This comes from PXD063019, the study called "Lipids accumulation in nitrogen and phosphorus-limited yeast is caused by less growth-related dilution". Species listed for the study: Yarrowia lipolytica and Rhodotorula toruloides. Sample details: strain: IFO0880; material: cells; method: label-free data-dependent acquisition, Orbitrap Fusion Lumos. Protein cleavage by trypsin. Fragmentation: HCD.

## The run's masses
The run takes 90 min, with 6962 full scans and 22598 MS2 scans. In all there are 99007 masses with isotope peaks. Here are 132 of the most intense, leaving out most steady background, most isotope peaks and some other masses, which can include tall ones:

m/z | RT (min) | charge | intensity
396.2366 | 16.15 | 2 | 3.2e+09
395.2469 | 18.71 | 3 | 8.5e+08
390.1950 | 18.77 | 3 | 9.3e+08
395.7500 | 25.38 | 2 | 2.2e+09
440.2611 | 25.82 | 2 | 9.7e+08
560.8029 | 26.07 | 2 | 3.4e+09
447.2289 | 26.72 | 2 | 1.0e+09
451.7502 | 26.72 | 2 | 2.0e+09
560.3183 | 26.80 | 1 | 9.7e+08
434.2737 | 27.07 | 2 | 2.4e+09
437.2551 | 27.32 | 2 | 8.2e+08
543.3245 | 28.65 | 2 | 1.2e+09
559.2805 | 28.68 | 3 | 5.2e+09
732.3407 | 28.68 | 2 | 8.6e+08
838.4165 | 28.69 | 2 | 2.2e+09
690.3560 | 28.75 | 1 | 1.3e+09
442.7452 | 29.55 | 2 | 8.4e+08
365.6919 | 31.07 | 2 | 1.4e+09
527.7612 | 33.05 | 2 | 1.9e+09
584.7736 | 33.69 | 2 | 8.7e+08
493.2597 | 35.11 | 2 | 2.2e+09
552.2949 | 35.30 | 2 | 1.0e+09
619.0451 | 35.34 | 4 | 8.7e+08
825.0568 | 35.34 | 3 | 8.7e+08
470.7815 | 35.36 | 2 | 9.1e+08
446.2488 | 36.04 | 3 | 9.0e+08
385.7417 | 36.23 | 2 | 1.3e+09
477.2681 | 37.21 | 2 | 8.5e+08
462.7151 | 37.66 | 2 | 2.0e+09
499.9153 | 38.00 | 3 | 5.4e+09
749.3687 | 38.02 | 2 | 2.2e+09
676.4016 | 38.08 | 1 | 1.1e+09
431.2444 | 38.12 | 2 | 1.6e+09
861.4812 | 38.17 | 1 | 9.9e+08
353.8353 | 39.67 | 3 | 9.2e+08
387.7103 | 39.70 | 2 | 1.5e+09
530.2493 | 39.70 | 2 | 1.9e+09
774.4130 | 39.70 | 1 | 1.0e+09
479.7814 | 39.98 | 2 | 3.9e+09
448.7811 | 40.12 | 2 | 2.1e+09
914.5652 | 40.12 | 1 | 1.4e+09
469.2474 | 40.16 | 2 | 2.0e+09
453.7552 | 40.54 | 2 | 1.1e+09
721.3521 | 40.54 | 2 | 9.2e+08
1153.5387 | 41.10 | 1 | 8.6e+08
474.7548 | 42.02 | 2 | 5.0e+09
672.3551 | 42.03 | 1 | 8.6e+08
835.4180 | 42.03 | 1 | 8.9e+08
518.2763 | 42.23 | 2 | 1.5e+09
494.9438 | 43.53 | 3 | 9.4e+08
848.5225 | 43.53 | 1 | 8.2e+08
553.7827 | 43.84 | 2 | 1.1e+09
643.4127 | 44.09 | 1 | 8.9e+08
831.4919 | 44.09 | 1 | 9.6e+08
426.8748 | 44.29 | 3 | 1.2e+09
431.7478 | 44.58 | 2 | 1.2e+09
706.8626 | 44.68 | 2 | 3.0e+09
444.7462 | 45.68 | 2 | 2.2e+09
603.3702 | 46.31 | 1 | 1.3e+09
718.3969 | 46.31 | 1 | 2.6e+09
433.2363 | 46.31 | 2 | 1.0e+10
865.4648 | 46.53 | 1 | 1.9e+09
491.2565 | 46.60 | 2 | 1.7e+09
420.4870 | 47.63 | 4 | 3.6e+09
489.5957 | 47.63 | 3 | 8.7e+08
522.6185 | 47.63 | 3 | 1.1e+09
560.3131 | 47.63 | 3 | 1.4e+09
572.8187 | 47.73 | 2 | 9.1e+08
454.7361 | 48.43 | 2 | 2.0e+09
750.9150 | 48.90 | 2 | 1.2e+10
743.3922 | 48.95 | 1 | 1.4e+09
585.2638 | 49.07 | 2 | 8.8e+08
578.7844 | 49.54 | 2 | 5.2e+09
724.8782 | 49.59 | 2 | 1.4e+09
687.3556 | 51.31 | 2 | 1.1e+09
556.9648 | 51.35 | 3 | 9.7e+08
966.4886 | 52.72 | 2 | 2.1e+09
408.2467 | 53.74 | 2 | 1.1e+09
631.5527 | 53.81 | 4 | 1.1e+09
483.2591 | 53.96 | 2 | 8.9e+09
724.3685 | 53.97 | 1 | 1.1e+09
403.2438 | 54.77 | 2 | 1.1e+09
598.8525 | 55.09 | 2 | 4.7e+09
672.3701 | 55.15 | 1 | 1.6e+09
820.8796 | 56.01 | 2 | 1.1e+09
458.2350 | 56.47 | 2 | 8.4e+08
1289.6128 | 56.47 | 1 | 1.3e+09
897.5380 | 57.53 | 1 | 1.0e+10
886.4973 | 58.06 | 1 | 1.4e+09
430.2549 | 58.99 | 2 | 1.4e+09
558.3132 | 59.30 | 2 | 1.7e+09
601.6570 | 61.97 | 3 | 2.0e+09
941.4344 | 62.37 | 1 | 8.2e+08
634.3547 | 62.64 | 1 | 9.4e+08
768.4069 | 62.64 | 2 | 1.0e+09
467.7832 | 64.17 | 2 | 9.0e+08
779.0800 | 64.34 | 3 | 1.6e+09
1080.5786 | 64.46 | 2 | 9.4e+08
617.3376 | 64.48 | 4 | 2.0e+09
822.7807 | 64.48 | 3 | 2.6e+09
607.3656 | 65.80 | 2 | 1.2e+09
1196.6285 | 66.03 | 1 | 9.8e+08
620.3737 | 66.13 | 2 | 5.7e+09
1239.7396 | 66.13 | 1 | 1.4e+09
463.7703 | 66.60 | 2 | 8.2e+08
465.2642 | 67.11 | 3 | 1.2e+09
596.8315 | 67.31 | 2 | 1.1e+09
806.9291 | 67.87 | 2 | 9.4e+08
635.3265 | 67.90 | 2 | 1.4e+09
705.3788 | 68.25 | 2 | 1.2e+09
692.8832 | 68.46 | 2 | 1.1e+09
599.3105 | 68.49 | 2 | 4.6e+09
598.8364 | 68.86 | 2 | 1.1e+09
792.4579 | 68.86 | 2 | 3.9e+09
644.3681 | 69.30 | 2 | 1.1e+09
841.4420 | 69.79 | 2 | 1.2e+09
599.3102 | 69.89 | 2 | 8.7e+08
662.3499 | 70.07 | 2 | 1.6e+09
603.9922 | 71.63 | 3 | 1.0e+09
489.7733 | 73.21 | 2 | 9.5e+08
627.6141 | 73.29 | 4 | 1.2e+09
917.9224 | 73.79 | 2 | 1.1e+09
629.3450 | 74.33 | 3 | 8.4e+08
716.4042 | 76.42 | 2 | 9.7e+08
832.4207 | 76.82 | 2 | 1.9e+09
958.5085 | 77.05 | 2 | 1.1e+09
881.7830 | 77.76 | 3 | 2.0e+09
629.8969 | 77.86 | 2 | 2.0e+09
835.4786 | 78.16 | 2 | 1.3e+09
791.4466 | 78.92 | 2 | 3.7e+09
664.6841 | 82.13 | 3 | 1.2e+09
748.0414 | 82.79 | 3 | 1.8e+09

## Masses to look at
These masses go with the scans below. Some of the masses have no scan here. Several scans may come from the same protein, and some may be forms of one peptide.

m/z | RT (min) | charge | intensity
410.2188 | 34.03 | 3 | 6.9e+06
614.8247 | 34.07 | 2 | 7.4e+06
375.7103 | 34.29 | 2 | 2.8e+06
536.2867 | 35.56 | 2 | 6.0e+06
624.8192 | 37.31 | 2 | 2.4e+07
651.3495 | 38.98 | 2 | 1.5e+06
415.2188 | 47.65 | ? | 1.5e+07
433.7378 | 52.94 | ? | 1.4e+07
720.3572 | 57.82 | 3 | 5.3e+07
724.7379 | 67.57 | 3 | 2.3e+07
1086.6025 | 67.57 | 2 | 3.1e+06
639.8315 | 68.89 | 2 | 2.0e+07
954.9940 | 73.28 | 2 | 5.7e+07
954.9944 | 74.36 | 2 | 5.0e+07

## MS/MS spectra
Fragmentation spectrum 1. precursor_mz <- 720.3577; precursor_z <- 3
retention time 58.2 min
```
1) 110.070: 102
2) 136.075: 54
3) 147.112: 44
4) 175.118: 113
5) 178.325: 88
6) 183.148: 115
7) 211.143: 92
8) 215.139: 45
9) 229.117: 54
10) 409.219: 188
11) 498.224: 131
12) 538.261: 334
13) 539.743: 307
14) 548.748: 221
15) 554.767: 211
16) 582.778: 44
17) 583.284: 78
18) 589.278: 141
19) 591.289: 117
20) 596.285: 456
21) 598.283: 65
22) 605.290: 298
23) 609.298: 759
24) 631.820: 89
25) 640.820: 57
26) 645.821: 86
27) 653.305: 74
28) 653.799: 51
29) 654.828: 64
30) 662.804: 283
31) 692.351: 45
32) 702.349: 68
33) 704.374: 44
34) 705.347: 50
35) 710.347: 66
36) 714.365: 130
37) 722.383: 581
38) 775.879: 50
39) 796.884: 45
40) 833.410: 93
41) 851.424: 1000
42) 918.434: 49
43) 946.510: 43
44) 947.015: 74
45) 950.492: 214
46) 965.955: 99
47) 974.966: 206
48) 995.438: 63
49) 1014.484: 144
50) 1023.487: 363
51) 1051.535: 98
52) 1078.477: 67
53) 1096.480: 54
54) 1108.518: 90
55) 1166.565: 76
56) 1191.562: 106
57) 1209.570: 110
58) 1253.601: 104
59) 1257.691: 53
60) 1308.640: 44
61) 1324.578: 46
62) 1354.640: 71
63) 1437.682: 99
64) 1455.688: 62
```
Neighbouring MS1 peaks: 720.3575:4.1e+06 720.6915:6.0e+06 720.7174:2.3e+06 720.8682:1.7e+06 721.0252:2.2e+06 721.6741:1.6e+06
Ranking:
* IPLDQHTTSDTVELAEYAR [confident]
Annotated peaks: H immonium = 110.070; Y immonium = 136.075; y1 = 175.118; a2 = 183.148; b2 = 211.143; internal LD = 229.117; y3 = 409.219; y4 = 538.261; b10++ = 554.767; y5-H2O = 591.289; b11-H2O++ = 596.285; b11++ = 605.290; y5 = 609.298; b12-H2O++ = 645.821; b12++ = 654.828; b6 = 704.374; y6-NH3 = 705.347; b13-H2O++ = 710.347; y6 = 722.383; b14++ = 775.879; y14++ = 796.884; y7-H2O = 833.410; y7 = 851.424; y16++ = 918.434; y8 = 950.492; y17-H2O++ = 965.955; y17++ = 974.966; y18-H2O++ = 1014.484; y18++ = 1023.487; y9 = 1051.535; b10 = 1108.518; y10 = 1166.565; b11-H2O = 1191.562; b11 = 1209.570; y11 = 1253.601; b12 = 1308.640; y12 = 1354.640; b13 = 1437.682; y13 = 1455.688

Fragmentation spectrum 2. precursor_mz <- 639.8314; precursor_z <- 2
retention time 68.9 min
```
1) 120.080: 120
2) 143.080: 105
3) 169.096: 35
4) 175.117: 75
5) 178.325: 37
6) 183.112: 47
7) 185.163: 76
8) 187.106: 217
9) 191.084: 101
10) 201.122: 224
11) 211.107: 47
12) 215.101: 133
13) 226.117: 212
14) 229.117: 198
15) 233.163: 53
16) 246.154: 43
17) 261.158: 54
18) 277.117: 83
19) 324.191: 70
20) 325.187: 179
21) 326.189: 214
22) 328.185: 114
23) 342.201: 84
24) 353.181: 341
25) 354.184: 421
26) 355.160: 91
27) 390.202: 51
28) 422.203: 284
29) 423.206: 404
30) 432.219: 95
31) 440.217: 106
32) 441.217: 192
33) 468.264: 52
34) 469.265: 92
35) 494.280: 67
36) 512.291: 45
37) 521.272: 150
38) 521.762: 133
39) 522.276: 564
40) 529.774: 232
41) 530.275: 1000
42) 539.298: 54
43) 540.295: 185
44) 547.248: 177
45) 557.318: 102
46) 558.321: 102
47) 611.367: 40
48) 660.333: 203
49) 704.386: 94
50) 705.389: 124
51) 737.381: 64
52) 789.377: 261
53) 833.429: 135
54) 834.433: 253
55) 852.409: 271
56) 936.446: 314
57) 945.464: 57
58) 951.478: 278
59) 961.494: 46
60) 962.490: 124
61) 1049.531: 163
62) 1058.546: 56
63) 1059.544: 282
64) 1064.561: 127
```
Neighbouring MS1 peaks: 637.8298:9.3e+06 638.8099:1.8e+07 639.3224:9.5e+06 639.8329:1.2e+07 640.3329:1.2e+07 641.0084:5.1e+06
Ranking:
* DVIVDFDSQLK [likely]
Annotated peaks: F immonium = 120.080; a2 = 187.106; b2 = 215.101; b3 = 328.185; y6 = 737.381; y7 = 852.409; y8 = 951.478; y9 = 1064.561

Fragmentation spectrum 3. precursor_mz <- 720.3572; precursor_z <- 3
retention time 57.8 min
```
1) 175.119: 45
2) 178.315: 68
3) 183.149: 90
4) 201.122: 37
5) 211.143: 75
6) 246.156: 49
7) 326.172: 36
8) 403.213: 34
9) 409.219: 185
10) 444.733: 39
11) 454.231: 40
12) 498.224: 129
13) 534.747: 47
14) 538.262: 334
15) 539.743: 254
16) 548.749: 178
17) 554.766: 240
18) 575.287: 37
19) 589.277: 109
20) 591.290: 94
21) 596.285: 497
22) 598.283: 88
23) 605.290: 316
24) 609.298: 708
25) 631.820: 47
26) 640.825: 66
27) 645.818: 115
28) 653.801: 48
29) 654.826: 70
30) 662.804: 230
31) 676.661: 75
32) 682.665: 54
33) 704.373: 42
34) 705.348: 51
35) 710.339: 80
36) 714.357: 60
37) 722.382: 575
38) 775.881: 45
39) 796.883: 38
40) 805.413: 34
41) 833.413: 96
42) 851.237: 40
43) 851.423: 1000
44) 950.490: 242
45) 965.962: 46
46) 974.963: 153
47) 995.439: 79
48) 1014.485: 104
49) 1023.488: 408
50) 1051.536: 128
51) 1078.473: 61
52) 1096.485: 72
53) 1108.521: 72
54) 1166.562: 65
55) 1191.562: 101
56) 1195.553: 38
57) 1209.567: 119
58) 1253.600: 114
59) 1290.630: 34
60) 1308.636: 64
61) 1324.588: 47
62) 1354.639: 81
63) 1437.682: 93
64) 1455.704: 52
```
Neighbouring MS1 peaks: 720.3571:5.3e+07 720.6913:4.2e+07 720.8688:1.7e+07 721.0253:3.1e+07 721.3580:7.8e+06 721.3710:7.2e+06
Same precursor as scan 1 and at about the same time. Shared peaks include that scan's y9, y10, y11, y12, y13, y14++, y17++ and y18++.
Ranking:
* IPLDQHTTSDTVELAEYAR [confident]
Annotated peaks: y1 = 175.119; a2 = 183.149; internal TV = 201.122; b2 = 211.143; y2 = 246.156; internal PLD = 326.172; b7++ = 403.213; y3 = 409.219; b8-H2O++ = 444.733; internal PLDQ = 454.231; y4 = 538.262; b10++ = 554.766; y5-H2O = 591.290; b11-H2O++ = 596.285; b11++ = 605.290; y5 = 609.298; b12-H2O++ = 645.818; b12++ = 654.826; y18+++ = 682.665; b6 = 704.373; y6-NH3 = 705.348; b13-H2O++ = 710.339; precursor-H2O+++ = 714.357; y6 = 722.382; b14++ = 775.881; y14++ = 796.883; b7 = 805.413; y7-H2O = 833.413; y7 = 851.423; y8 = 950.490; y17-H2O++ = 965.962; y17++ = 974.963; y18-H2O++ = 1014.485; y18++ = 1023.488; y9 = 1051.536; b10 = 1108.521; y10 = 1166.562; b11-H2O = 1191.562; b11 = 1209.567; y11 = 1253.600; b12-H2O = 1290.630; b12 = 1308.636; y12 = 1354.639; b13 = 1437.682; y13 = 1455.704

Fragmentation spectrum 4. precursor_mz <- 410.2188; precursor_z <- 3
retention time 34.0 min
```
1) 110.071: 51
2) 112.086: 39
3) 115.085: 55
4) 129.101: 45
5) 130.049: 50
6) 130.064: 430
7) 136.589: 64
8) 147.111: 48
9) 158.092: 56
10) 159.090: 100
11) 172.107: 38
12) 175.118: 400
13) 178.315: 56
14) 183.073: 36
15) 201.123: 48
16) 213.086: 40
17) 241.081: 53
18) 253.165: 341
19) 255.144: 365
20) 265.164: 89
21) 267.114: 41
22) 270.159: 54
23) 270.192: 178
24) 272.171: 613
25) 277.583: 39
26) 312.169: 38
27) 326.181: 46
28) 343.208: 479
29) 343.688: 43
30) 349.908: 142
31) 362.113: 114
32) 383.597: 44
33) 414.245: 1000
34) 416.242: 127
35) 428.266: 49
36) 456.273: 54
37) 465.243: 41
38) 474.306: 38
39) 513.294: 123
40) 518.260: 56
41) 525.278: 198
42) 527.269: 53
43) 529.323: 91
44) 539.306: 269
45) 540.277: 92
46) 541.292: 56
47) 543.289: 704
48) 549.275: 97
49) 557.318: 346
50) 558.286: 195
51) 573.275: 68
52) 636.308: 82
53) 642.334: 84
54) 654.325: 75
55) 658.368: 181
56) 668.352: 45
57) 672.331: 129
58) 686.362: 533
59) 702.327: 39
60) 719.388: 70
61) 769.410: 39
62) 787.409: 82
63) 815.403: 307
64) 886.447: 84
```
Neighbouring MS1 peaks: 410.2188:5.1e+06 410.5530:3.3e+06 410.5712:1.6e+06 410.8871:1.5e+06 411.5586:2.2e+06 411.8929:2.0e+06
Ranking:
* IRWTEEAAPR [confident]
Annotated peaks: R-NH3 immonium = 112.086; y2++ = 136.589; y1-NH3 = 158.092; W immonium = 159.090; y3++ = 172.107; y1 = 175.118; b2-NH3 = 253.165; y2-NH3 = 255.144; b4-H2O++ = 270.159; b2 = 270.192; y2 = 272.171; y3-NH3 = 326.181; y3 = 343.208; b5++ = 343.688; y4 = 414.245; b3 = 456.273; y5-H2O = 525.278; a4 = 529.323; b4-H2O = 539.306; y5 = 543.289; y9-H2O++ = 549.275; b4 = 557.318; y9++ = 558.286; internal RWTE = 573.275; y6-H2O = 654.325; a5 = 658.368; b5-H2O = 668.352; y6 = 672.331; b5 = 686.362; a6 = 787.409; b6 = 815.403; b7 = 886.447

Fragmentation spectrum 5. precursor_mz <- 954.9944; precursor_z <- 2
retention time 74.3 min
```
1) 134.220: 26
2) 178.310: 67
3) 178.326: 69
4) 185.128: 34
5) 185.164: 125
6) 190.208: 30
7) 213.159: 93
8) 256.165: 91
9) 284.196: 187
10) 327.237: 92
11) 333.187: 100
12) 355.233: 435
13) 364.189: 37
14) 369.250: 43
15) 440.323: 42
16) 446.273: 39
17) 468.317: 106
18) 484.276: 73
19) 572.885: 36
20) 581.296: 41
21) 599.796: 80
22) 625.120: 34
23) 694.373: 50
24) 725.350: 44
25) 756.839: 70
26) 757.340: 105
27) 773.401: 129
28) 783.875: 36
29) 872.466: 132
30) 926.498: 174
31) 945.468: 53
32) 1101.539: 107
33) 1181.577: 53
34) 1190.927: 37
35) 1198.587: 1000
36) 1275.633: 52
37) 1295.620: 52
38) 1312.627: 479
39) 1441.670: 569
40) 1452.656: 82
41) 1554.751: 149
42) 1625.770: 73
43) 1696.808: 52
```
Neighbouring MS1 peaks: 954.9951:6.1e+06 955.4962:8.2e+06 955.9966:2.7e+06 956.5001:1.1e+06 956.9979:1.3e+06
Ranking:
* VIAAIENPNDVC[Nethylmaleimide]VISAR [confident]
Annotated peaks: internal IA = 185.128; a2 = 185.164; b2 = 213.159; internal IAA = 256.165; b3 = 284.196; a4 = 327.237; y3 = 333.187; b4 = 355.233; internal IAAI = 369.250; a5 = 440.323; y4 = 446.273; b5 = 468.317; y10++ = 599.796; b7-NH3 = 694.373; y6 = 773.401; y7 = 872.466; y9 = 1101.539; y10 = 1198.587; y11 = 1312.627; y12 = 1441.670; y13 = 1554.751

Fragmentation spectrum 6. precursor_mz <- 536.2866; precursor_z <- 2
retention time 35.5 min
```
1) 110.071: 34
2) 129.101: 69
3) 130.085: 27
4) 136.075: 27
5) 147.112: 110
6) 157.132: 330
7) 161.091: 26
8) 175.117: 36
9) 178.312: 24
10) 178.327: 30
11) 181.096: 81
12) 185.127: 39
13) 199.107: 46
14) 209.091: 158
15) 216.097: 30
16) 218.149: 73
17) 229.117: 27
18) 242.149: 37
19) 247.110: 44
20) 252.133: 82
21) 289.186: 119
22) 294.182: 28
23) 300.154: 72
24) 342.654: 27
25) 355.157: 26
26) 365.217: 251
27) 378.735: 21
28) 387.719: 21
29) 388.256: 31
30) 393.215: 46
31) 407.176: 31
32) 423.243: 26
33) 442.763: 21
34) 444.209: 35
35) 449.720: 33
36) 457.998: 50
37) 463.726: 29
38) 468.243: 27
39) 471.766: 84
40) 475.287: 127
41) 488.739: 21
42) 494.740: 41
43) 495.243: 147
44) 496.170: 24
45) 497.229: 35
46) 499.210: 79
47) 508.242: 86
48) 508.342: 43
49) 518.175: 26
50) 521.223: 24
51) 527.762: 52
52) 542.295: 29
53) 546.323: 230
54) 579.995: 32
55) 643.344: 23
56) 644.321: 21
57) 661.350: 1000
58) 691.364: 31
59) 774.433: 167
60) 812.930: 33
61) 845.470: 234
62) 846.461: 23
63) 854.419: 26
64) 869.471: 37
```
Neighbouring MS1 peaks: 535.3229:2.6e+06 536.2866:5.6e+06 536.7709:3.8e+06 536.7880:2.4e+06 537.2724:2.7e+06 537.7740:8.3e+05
Ranking:
* EPAIDASVAAK [confident]
Annotated peaks: y1-H2O = 129.101; y1-NH3 = 130.085; y1 = 147.112; internal AI-CO = 157.132; internal AI = 185.127; a2 = 199.107; b2-H2O = 209.091; y2 = 218.149; internal ID = 229.117; internal VAA = 242.149; y3 = 289.186; internal AID = 300.154; y8++ = 387.719; y4 = 388.256; b4-H2O = 393.215; y9++ = 423.243; internal PAIDA = 468.243; y10++ = 471.766; y5 = 475.287; b5-H2O = 508.242; y6 = 546.323; y7-H2O = 643.344; y7-NH3 = 644.321; y7 = 661.350; y8 = 774.433; y9 = 845.470; b9 = 854.419

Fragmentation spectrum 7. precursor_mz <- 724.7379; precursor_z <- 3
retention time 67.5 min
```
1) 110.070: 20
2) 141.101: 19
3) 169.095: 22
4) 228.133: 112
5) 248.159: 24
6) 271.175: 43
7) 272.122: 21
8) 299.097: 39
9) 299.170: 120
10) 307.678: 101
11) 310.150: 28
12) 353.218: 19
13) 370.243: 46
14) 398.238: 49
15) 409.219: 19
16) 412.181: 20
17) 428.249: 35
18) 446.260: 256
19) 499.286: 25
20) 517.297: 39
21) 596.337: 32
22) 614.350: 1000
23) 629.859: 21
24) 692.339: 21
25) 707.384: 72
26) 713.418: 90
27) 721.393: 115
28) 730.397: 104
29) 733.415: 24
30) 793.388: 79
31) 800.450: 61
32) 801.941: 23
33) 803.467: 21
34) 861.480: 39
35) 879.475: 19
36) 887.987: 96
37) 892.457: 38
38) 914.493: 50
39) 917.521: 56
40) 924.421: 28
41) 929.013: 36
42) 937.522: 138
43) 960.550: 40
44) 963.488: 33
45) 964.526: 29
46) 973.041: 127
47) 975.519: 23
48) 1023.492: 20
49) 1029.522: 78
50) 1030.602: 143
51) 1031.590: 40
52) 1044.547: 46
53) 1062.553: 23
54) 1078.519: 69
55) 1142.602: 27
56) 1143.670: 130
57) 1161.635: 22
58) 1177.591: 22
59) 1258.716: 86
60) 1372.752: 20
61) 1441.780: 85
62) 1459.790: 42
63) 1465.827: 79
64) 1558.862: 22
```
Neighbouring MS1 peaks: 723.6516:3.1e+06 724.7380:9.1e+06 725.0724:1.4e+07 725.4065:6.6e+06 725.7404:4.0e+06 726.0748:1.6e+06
Ranking:
* GGLAVTAHPLLLDNSVPAPTTK [confident]
Annotated peaks: H immonium = 110.070; internal PA-CO = 141.101; internal PA = 169.095; b3 = 228.133; y2 = 248.159; a4 = 271.175; b4 = 299.170; y6++ = 307.678; internal TAH = 310.150; a5 = 370.243; b5 = 398.238; internal VTAH = 409.219; y4-H2O = 428.249; y4 = 446.260; b6 = 499.286; y5 = 517.297; y6-H2O = 596.337; y6 = 614.350; b13++ = 629.859; b8 = 707.384; y7 = 713.418; b15-H2O++ = 721.393; b15++ = 730.397; y14++ = 733.415; y8 = 800.450; y15++ = 801.941; y17-NH3++ = 879.475; y17++ = 887.987; y9 = 914.493; b10 = 917.521; y18-NH3++ = 929.013; y18++ = 937.522; y19-NH3++ = 964.526; y19++ = 973.041; y10 = 1029.522; b11 = 1030.602; y11 = 1142.602; b13 = 1258.716; b14 = 1372.752; b15-H2O = 1441.780; b15 = 1459.790; y14 = 1465.827; b16 = 1558.862

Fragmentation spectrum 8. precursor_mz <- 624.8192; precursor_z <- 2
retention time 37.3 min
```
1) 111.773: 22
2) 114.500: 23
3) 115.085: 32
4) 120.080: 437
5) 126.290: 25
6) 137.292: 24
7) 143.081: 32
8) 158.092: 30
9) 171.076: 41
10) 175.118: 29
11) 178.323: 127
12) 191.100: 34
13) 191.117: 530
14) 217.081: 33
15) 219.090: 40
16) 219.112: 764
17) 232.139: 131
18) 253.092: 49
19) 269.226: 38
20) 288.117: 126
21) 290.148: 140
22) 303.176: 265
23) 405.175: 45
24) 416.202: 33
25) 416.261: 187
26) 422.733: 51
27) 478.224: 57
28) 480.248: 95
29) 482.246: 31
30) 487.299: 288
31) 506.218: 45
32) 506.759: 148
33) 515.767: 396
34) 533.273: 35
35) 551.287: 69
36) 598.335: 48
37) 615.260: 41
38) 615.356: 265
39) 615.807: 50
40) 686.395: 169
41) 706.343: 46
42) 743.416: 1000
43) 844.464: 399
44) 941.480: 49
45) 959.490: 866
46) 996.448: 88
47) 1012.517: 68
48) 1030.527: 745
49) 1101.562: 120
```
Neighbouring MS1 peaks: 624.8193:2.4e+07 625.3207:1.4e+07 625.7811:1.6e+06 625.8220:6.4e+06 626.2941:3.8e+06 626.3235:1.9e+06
Ranking:
* FAAN[Deamidated]TGAQAIAGR [confident]
Annotated peaks: internal AA-CO = 115.085; F immonium = 120.080; internal AA = 143.081; y1-NH3 = 158.092; y1 = 175.118; a2 = 191.117; internal N[Deamidated]T = 217.081; b2 = 219.112; y2 = 232.139; internal AN[Deamidated]T = 288.117; b3 = 290.148; y3 = 303.176; b4 = 405.175; y4 = 416.261; y9++ = 422.733; y10++ = 480.248; y5 = 487.299; b5 = 506.218; y11-H2O++ = 506.759; y11++ = 515.767; y12++ = 551.287; y6-NH3 = 598.335; y6 = 615.356; precursor-H2O++ = 615.807; y7 = 686.395; y8 = 743.416; y9 = 844.464; y10-H2O = 941.480; y10 = 959.490; y11-H2O = 1012.517; y11 = 1030.527; y12 = 1101.562

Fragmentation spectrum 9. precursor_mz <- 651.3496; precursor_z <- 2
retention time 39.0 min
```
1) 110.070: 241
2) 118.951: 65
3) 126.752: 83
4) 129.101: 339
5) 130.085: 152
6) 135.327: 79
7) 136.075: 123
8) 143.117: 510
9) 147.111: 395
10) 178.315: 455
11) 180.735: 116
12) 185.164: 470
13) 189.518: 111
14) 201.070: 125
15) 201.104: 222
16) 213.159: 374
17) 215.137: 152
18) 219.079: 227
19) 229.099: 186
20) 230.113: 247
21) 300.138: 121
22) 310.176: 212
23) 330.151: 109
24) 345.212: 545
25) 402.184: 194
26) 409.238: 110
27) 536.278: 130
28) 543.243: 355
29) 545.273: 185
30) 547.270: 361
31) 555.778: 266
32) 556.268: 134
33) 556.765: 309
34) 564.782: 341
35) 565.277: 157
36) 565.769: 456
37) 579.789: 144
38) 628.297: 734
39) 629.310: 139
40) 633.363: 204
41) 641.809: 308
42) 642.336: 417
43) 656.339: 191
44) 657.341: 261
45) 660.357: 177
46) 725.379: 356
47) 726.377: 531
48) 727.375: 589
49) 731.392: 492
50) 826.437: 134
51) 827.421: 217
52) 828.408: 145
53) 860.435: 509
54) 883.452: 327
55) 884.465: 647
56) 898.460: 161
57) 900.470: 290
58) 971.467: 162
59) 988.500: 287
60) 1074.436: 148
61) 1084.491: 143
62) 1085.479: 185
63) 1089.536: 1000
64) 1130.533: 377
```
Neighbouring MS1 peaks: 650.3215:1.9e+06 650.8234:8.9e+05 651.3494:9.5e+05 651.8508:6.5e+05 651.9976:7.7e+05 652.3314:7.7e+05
Ranking:
* VLTQEAISDPTK [confident]
Annotated peaks: y1-H2O = 129.101; y1-NH3 = 130.085; y1 = 147.111; a2 = 185.164; b2 = 213.159; y3 = 345.212; y10++ = 545.273; y5 = 547.270; b6 = 642.336; y6 = 660.357; y7 = 731.392; y8 = 860.435; y9-NH3 = 971.467; y9 = 988.500; y10 = 1089.536

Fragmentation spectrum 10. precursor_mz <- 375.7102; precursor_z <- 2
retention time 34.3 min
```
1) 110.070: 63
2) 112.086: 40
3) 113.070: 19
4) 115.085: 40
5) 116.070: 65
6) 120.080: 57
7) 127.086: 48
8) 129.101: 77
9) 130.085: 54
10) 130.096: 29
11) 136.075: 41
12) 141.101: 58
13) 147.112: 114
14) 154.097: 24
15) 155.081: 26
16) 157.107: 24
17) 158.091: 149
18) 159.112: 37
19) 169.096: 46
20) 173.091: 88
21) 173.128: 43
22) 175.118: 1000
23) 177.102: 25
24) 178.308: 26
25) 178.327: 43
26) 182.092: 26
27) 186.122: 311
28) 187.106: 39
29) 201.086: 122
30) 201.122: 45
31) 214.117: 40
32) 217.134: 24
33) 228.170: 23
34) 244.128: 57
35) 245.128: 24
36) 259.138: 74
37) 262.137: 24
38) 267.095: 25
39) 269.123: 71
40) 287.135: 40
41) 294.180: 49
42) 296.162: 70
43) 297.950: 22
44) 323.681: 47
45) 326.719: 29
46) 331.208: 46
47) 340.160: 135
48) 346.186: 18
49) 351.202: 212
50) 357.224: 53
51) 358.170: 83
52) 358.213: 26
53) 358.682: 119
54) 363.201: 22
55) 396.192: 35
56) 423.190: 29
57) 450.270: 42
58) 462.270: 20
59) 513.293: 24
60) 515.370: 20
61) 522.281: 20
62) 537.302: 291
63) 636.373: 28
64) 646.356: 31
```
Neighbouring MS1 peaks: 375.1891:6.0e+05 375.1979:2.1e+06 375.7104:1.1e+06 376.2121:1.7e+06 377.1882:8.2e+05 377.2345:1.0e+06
Ranking:
* NVSVGFK [probable]
Annotated peaks: F immonium = 120.080; y1-H2O = 129.101; y1-NH3 = 130.085; y1 = 147.112; a2 = 186.122; b2 = 214.117; internal SVG = 244.128; y2 = 294.180; y3 = 351.202; y4 = 450.270; y5 = 537.302; y6 = 636.373

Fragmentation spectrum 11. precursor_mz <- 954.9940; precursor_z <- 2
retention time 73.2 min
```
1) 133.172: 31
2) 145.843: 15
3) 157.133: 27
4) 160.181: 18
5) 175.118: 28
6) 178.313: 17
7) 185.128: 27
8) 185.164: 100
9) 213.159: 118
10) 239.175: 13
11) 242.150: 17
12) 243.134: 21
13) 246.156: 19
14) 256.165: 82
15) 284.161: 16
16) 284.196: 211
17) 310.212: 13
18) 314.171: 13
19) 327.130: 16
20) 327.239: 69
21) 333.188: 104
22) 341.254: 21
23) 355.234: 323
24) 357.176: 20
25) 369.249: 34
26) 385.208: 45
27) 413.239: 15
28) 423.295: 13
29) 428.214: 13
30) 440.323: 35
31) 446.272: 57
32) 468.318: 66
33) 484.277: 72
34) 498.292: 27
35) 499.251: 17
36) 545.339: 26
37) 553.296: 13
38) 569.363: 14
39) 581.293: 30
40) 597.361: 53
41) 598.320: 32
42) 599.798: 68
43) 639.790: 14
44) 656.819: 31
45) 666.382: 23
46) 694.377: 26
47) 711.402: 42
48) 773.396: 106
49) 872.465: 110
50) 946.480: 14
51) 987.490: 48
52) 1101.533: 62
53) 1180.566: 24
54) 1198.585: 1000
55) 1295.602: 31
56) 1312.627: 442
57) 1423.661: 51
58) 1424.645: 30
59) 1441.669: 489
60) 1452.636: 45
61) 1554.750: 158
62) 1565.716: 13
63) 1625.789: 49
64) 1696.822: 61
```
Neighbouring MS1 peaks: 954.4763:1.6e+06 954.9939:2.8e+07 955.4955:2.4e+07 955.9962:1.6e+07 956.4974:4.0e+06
Same precursor as scan 5. Shared peaks include that scan's y6, y7, y9, y10, y10++, y11, y12 and y13.
Ranking:
* VIAAIENPNDVC[Nethylmaleimide]VISAR [confident]
Annotated peaks: internal IA-CO = 157.133; y1 = 175.118; internal IA = 185.128; a2 = 185.164; b2 = 213.159; internal IE = 243.134; y2 = 246.156; internal IAA = 256.165; b3 = 284.196; internal AIE = 314.171; internal PND = 327.130; a4 = 327.239; y3 = 333.188; b4 = 355.234; internal IEN = 357.176; internal IAAI = 369.249; internal AAIE = 385.208; internal AIEN = 428.214; a5 = 440.323; y4 = 446.272; b5 = 468.318; y5 = 545.339; a6 = 569.363; b6 = 597.361; y10++ = 599.798; y11++ = 656.819; b7-NH3 = 694.377; b7 = 711.402; y6 = 773.396; y7 = 872.465; precursor-NH3++ = 946.480; y8 = 987.490; y9 = 1101.533; y10-H2O = 1180.566; y10 = 1198.585; y11-NH3 = 1295.602; y11 = 1312.627; y12-H2O = 1423.661; y12-NH3 = 1424.645; y12 = 1441.669; y13 = 1554.750; y14 = 1625.789; y15 = 1696.822

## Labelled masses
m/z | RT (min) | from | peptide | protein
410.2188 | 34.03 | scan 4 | IRWTEEAAPR | Pre-mRNA processing factor 3 (PRP3)-domain containing protein (A0A2T0AEI5)
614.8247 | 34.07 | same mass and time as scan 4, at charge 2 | IRWTEEAAPR | Pre-mRNA processing factor 3 (PRP3)-domain containing protein (A0A2T0AEI5)
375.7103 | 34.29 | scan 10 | NVSVGFK | Alpha/Beta hydrolase fold (A0A2T0AGH7)
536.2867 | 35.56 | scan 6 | EPAIDASVAAK | Pre-mRNA processing factor 3 (PRP3)-domain containing protein (A0A2T0AEI5)
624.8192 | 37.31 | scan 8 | FAAN[Deamidated]TGAQAIAGR | Small ribosomal subunit protein uS2 (A0A061AVR2)
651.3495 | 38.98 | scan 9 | VLTQEAISDPTK | Pre-mRNA processing factor 3 (PRP3)-domain containing protein (A0A2T0AEI5)
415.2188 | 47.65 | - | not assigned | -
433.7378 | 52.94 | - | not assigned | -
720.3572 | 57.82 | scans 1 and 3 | IPLDQHTTSDTVELAEYAR | ubiquitinyl hydrolase 1 (A0A0K3C7S1)
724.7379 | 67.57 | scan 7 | GGLAVTAHPLLLDNSVPAPTTK | Pre-mRNA processing factor 3 (PRP3)-domain containing protein (A0A2T0AEI5)
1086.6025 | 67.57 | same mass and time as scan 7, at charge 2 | GGLAVTAHPLLLDNSVPAPTTK | Pre-mRNA processing factor 3 (PRP3)-domain containing protein (A0A2T0AEI5)
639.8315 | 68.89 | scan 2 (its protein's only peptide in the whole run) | DVIVDFDSQLK (uncertain) | Translation initiation factor eIF2B subunit gamma (A0A0K3CAC8), if the peptide is right (rests on one peptide)
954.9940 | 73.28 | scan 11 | VIAAIENPNDVC[Nethylmaleimide]VISAR | Small ribosomal subunit protein uS2 (A0A061AVR2)
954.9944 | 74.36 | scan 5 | VIAAIENPNDVC[Nethylmaleimide]VISAR | Small ribosomal subunit protein uS2 (A0A061AVR2)

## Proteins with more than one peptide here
- Scans 4, 6, 7 and 9: 4 peptides of Pre-mRNA processing factor 3 (PRP3)-domain containing protein (AAT19DRAFT_13441, A0A2T0AEI5). These scans cover residues 166-198, 423-434 and 541-550 of its 642 residues.
- Scans 5, 8 and 11: 2 peptides of Small ribosomal subunit protein uS2 (FGENESH: predicted gene_3.346, A0A061AVR2). These scans cover residues 66-82 and 92-104 of its 293 residues.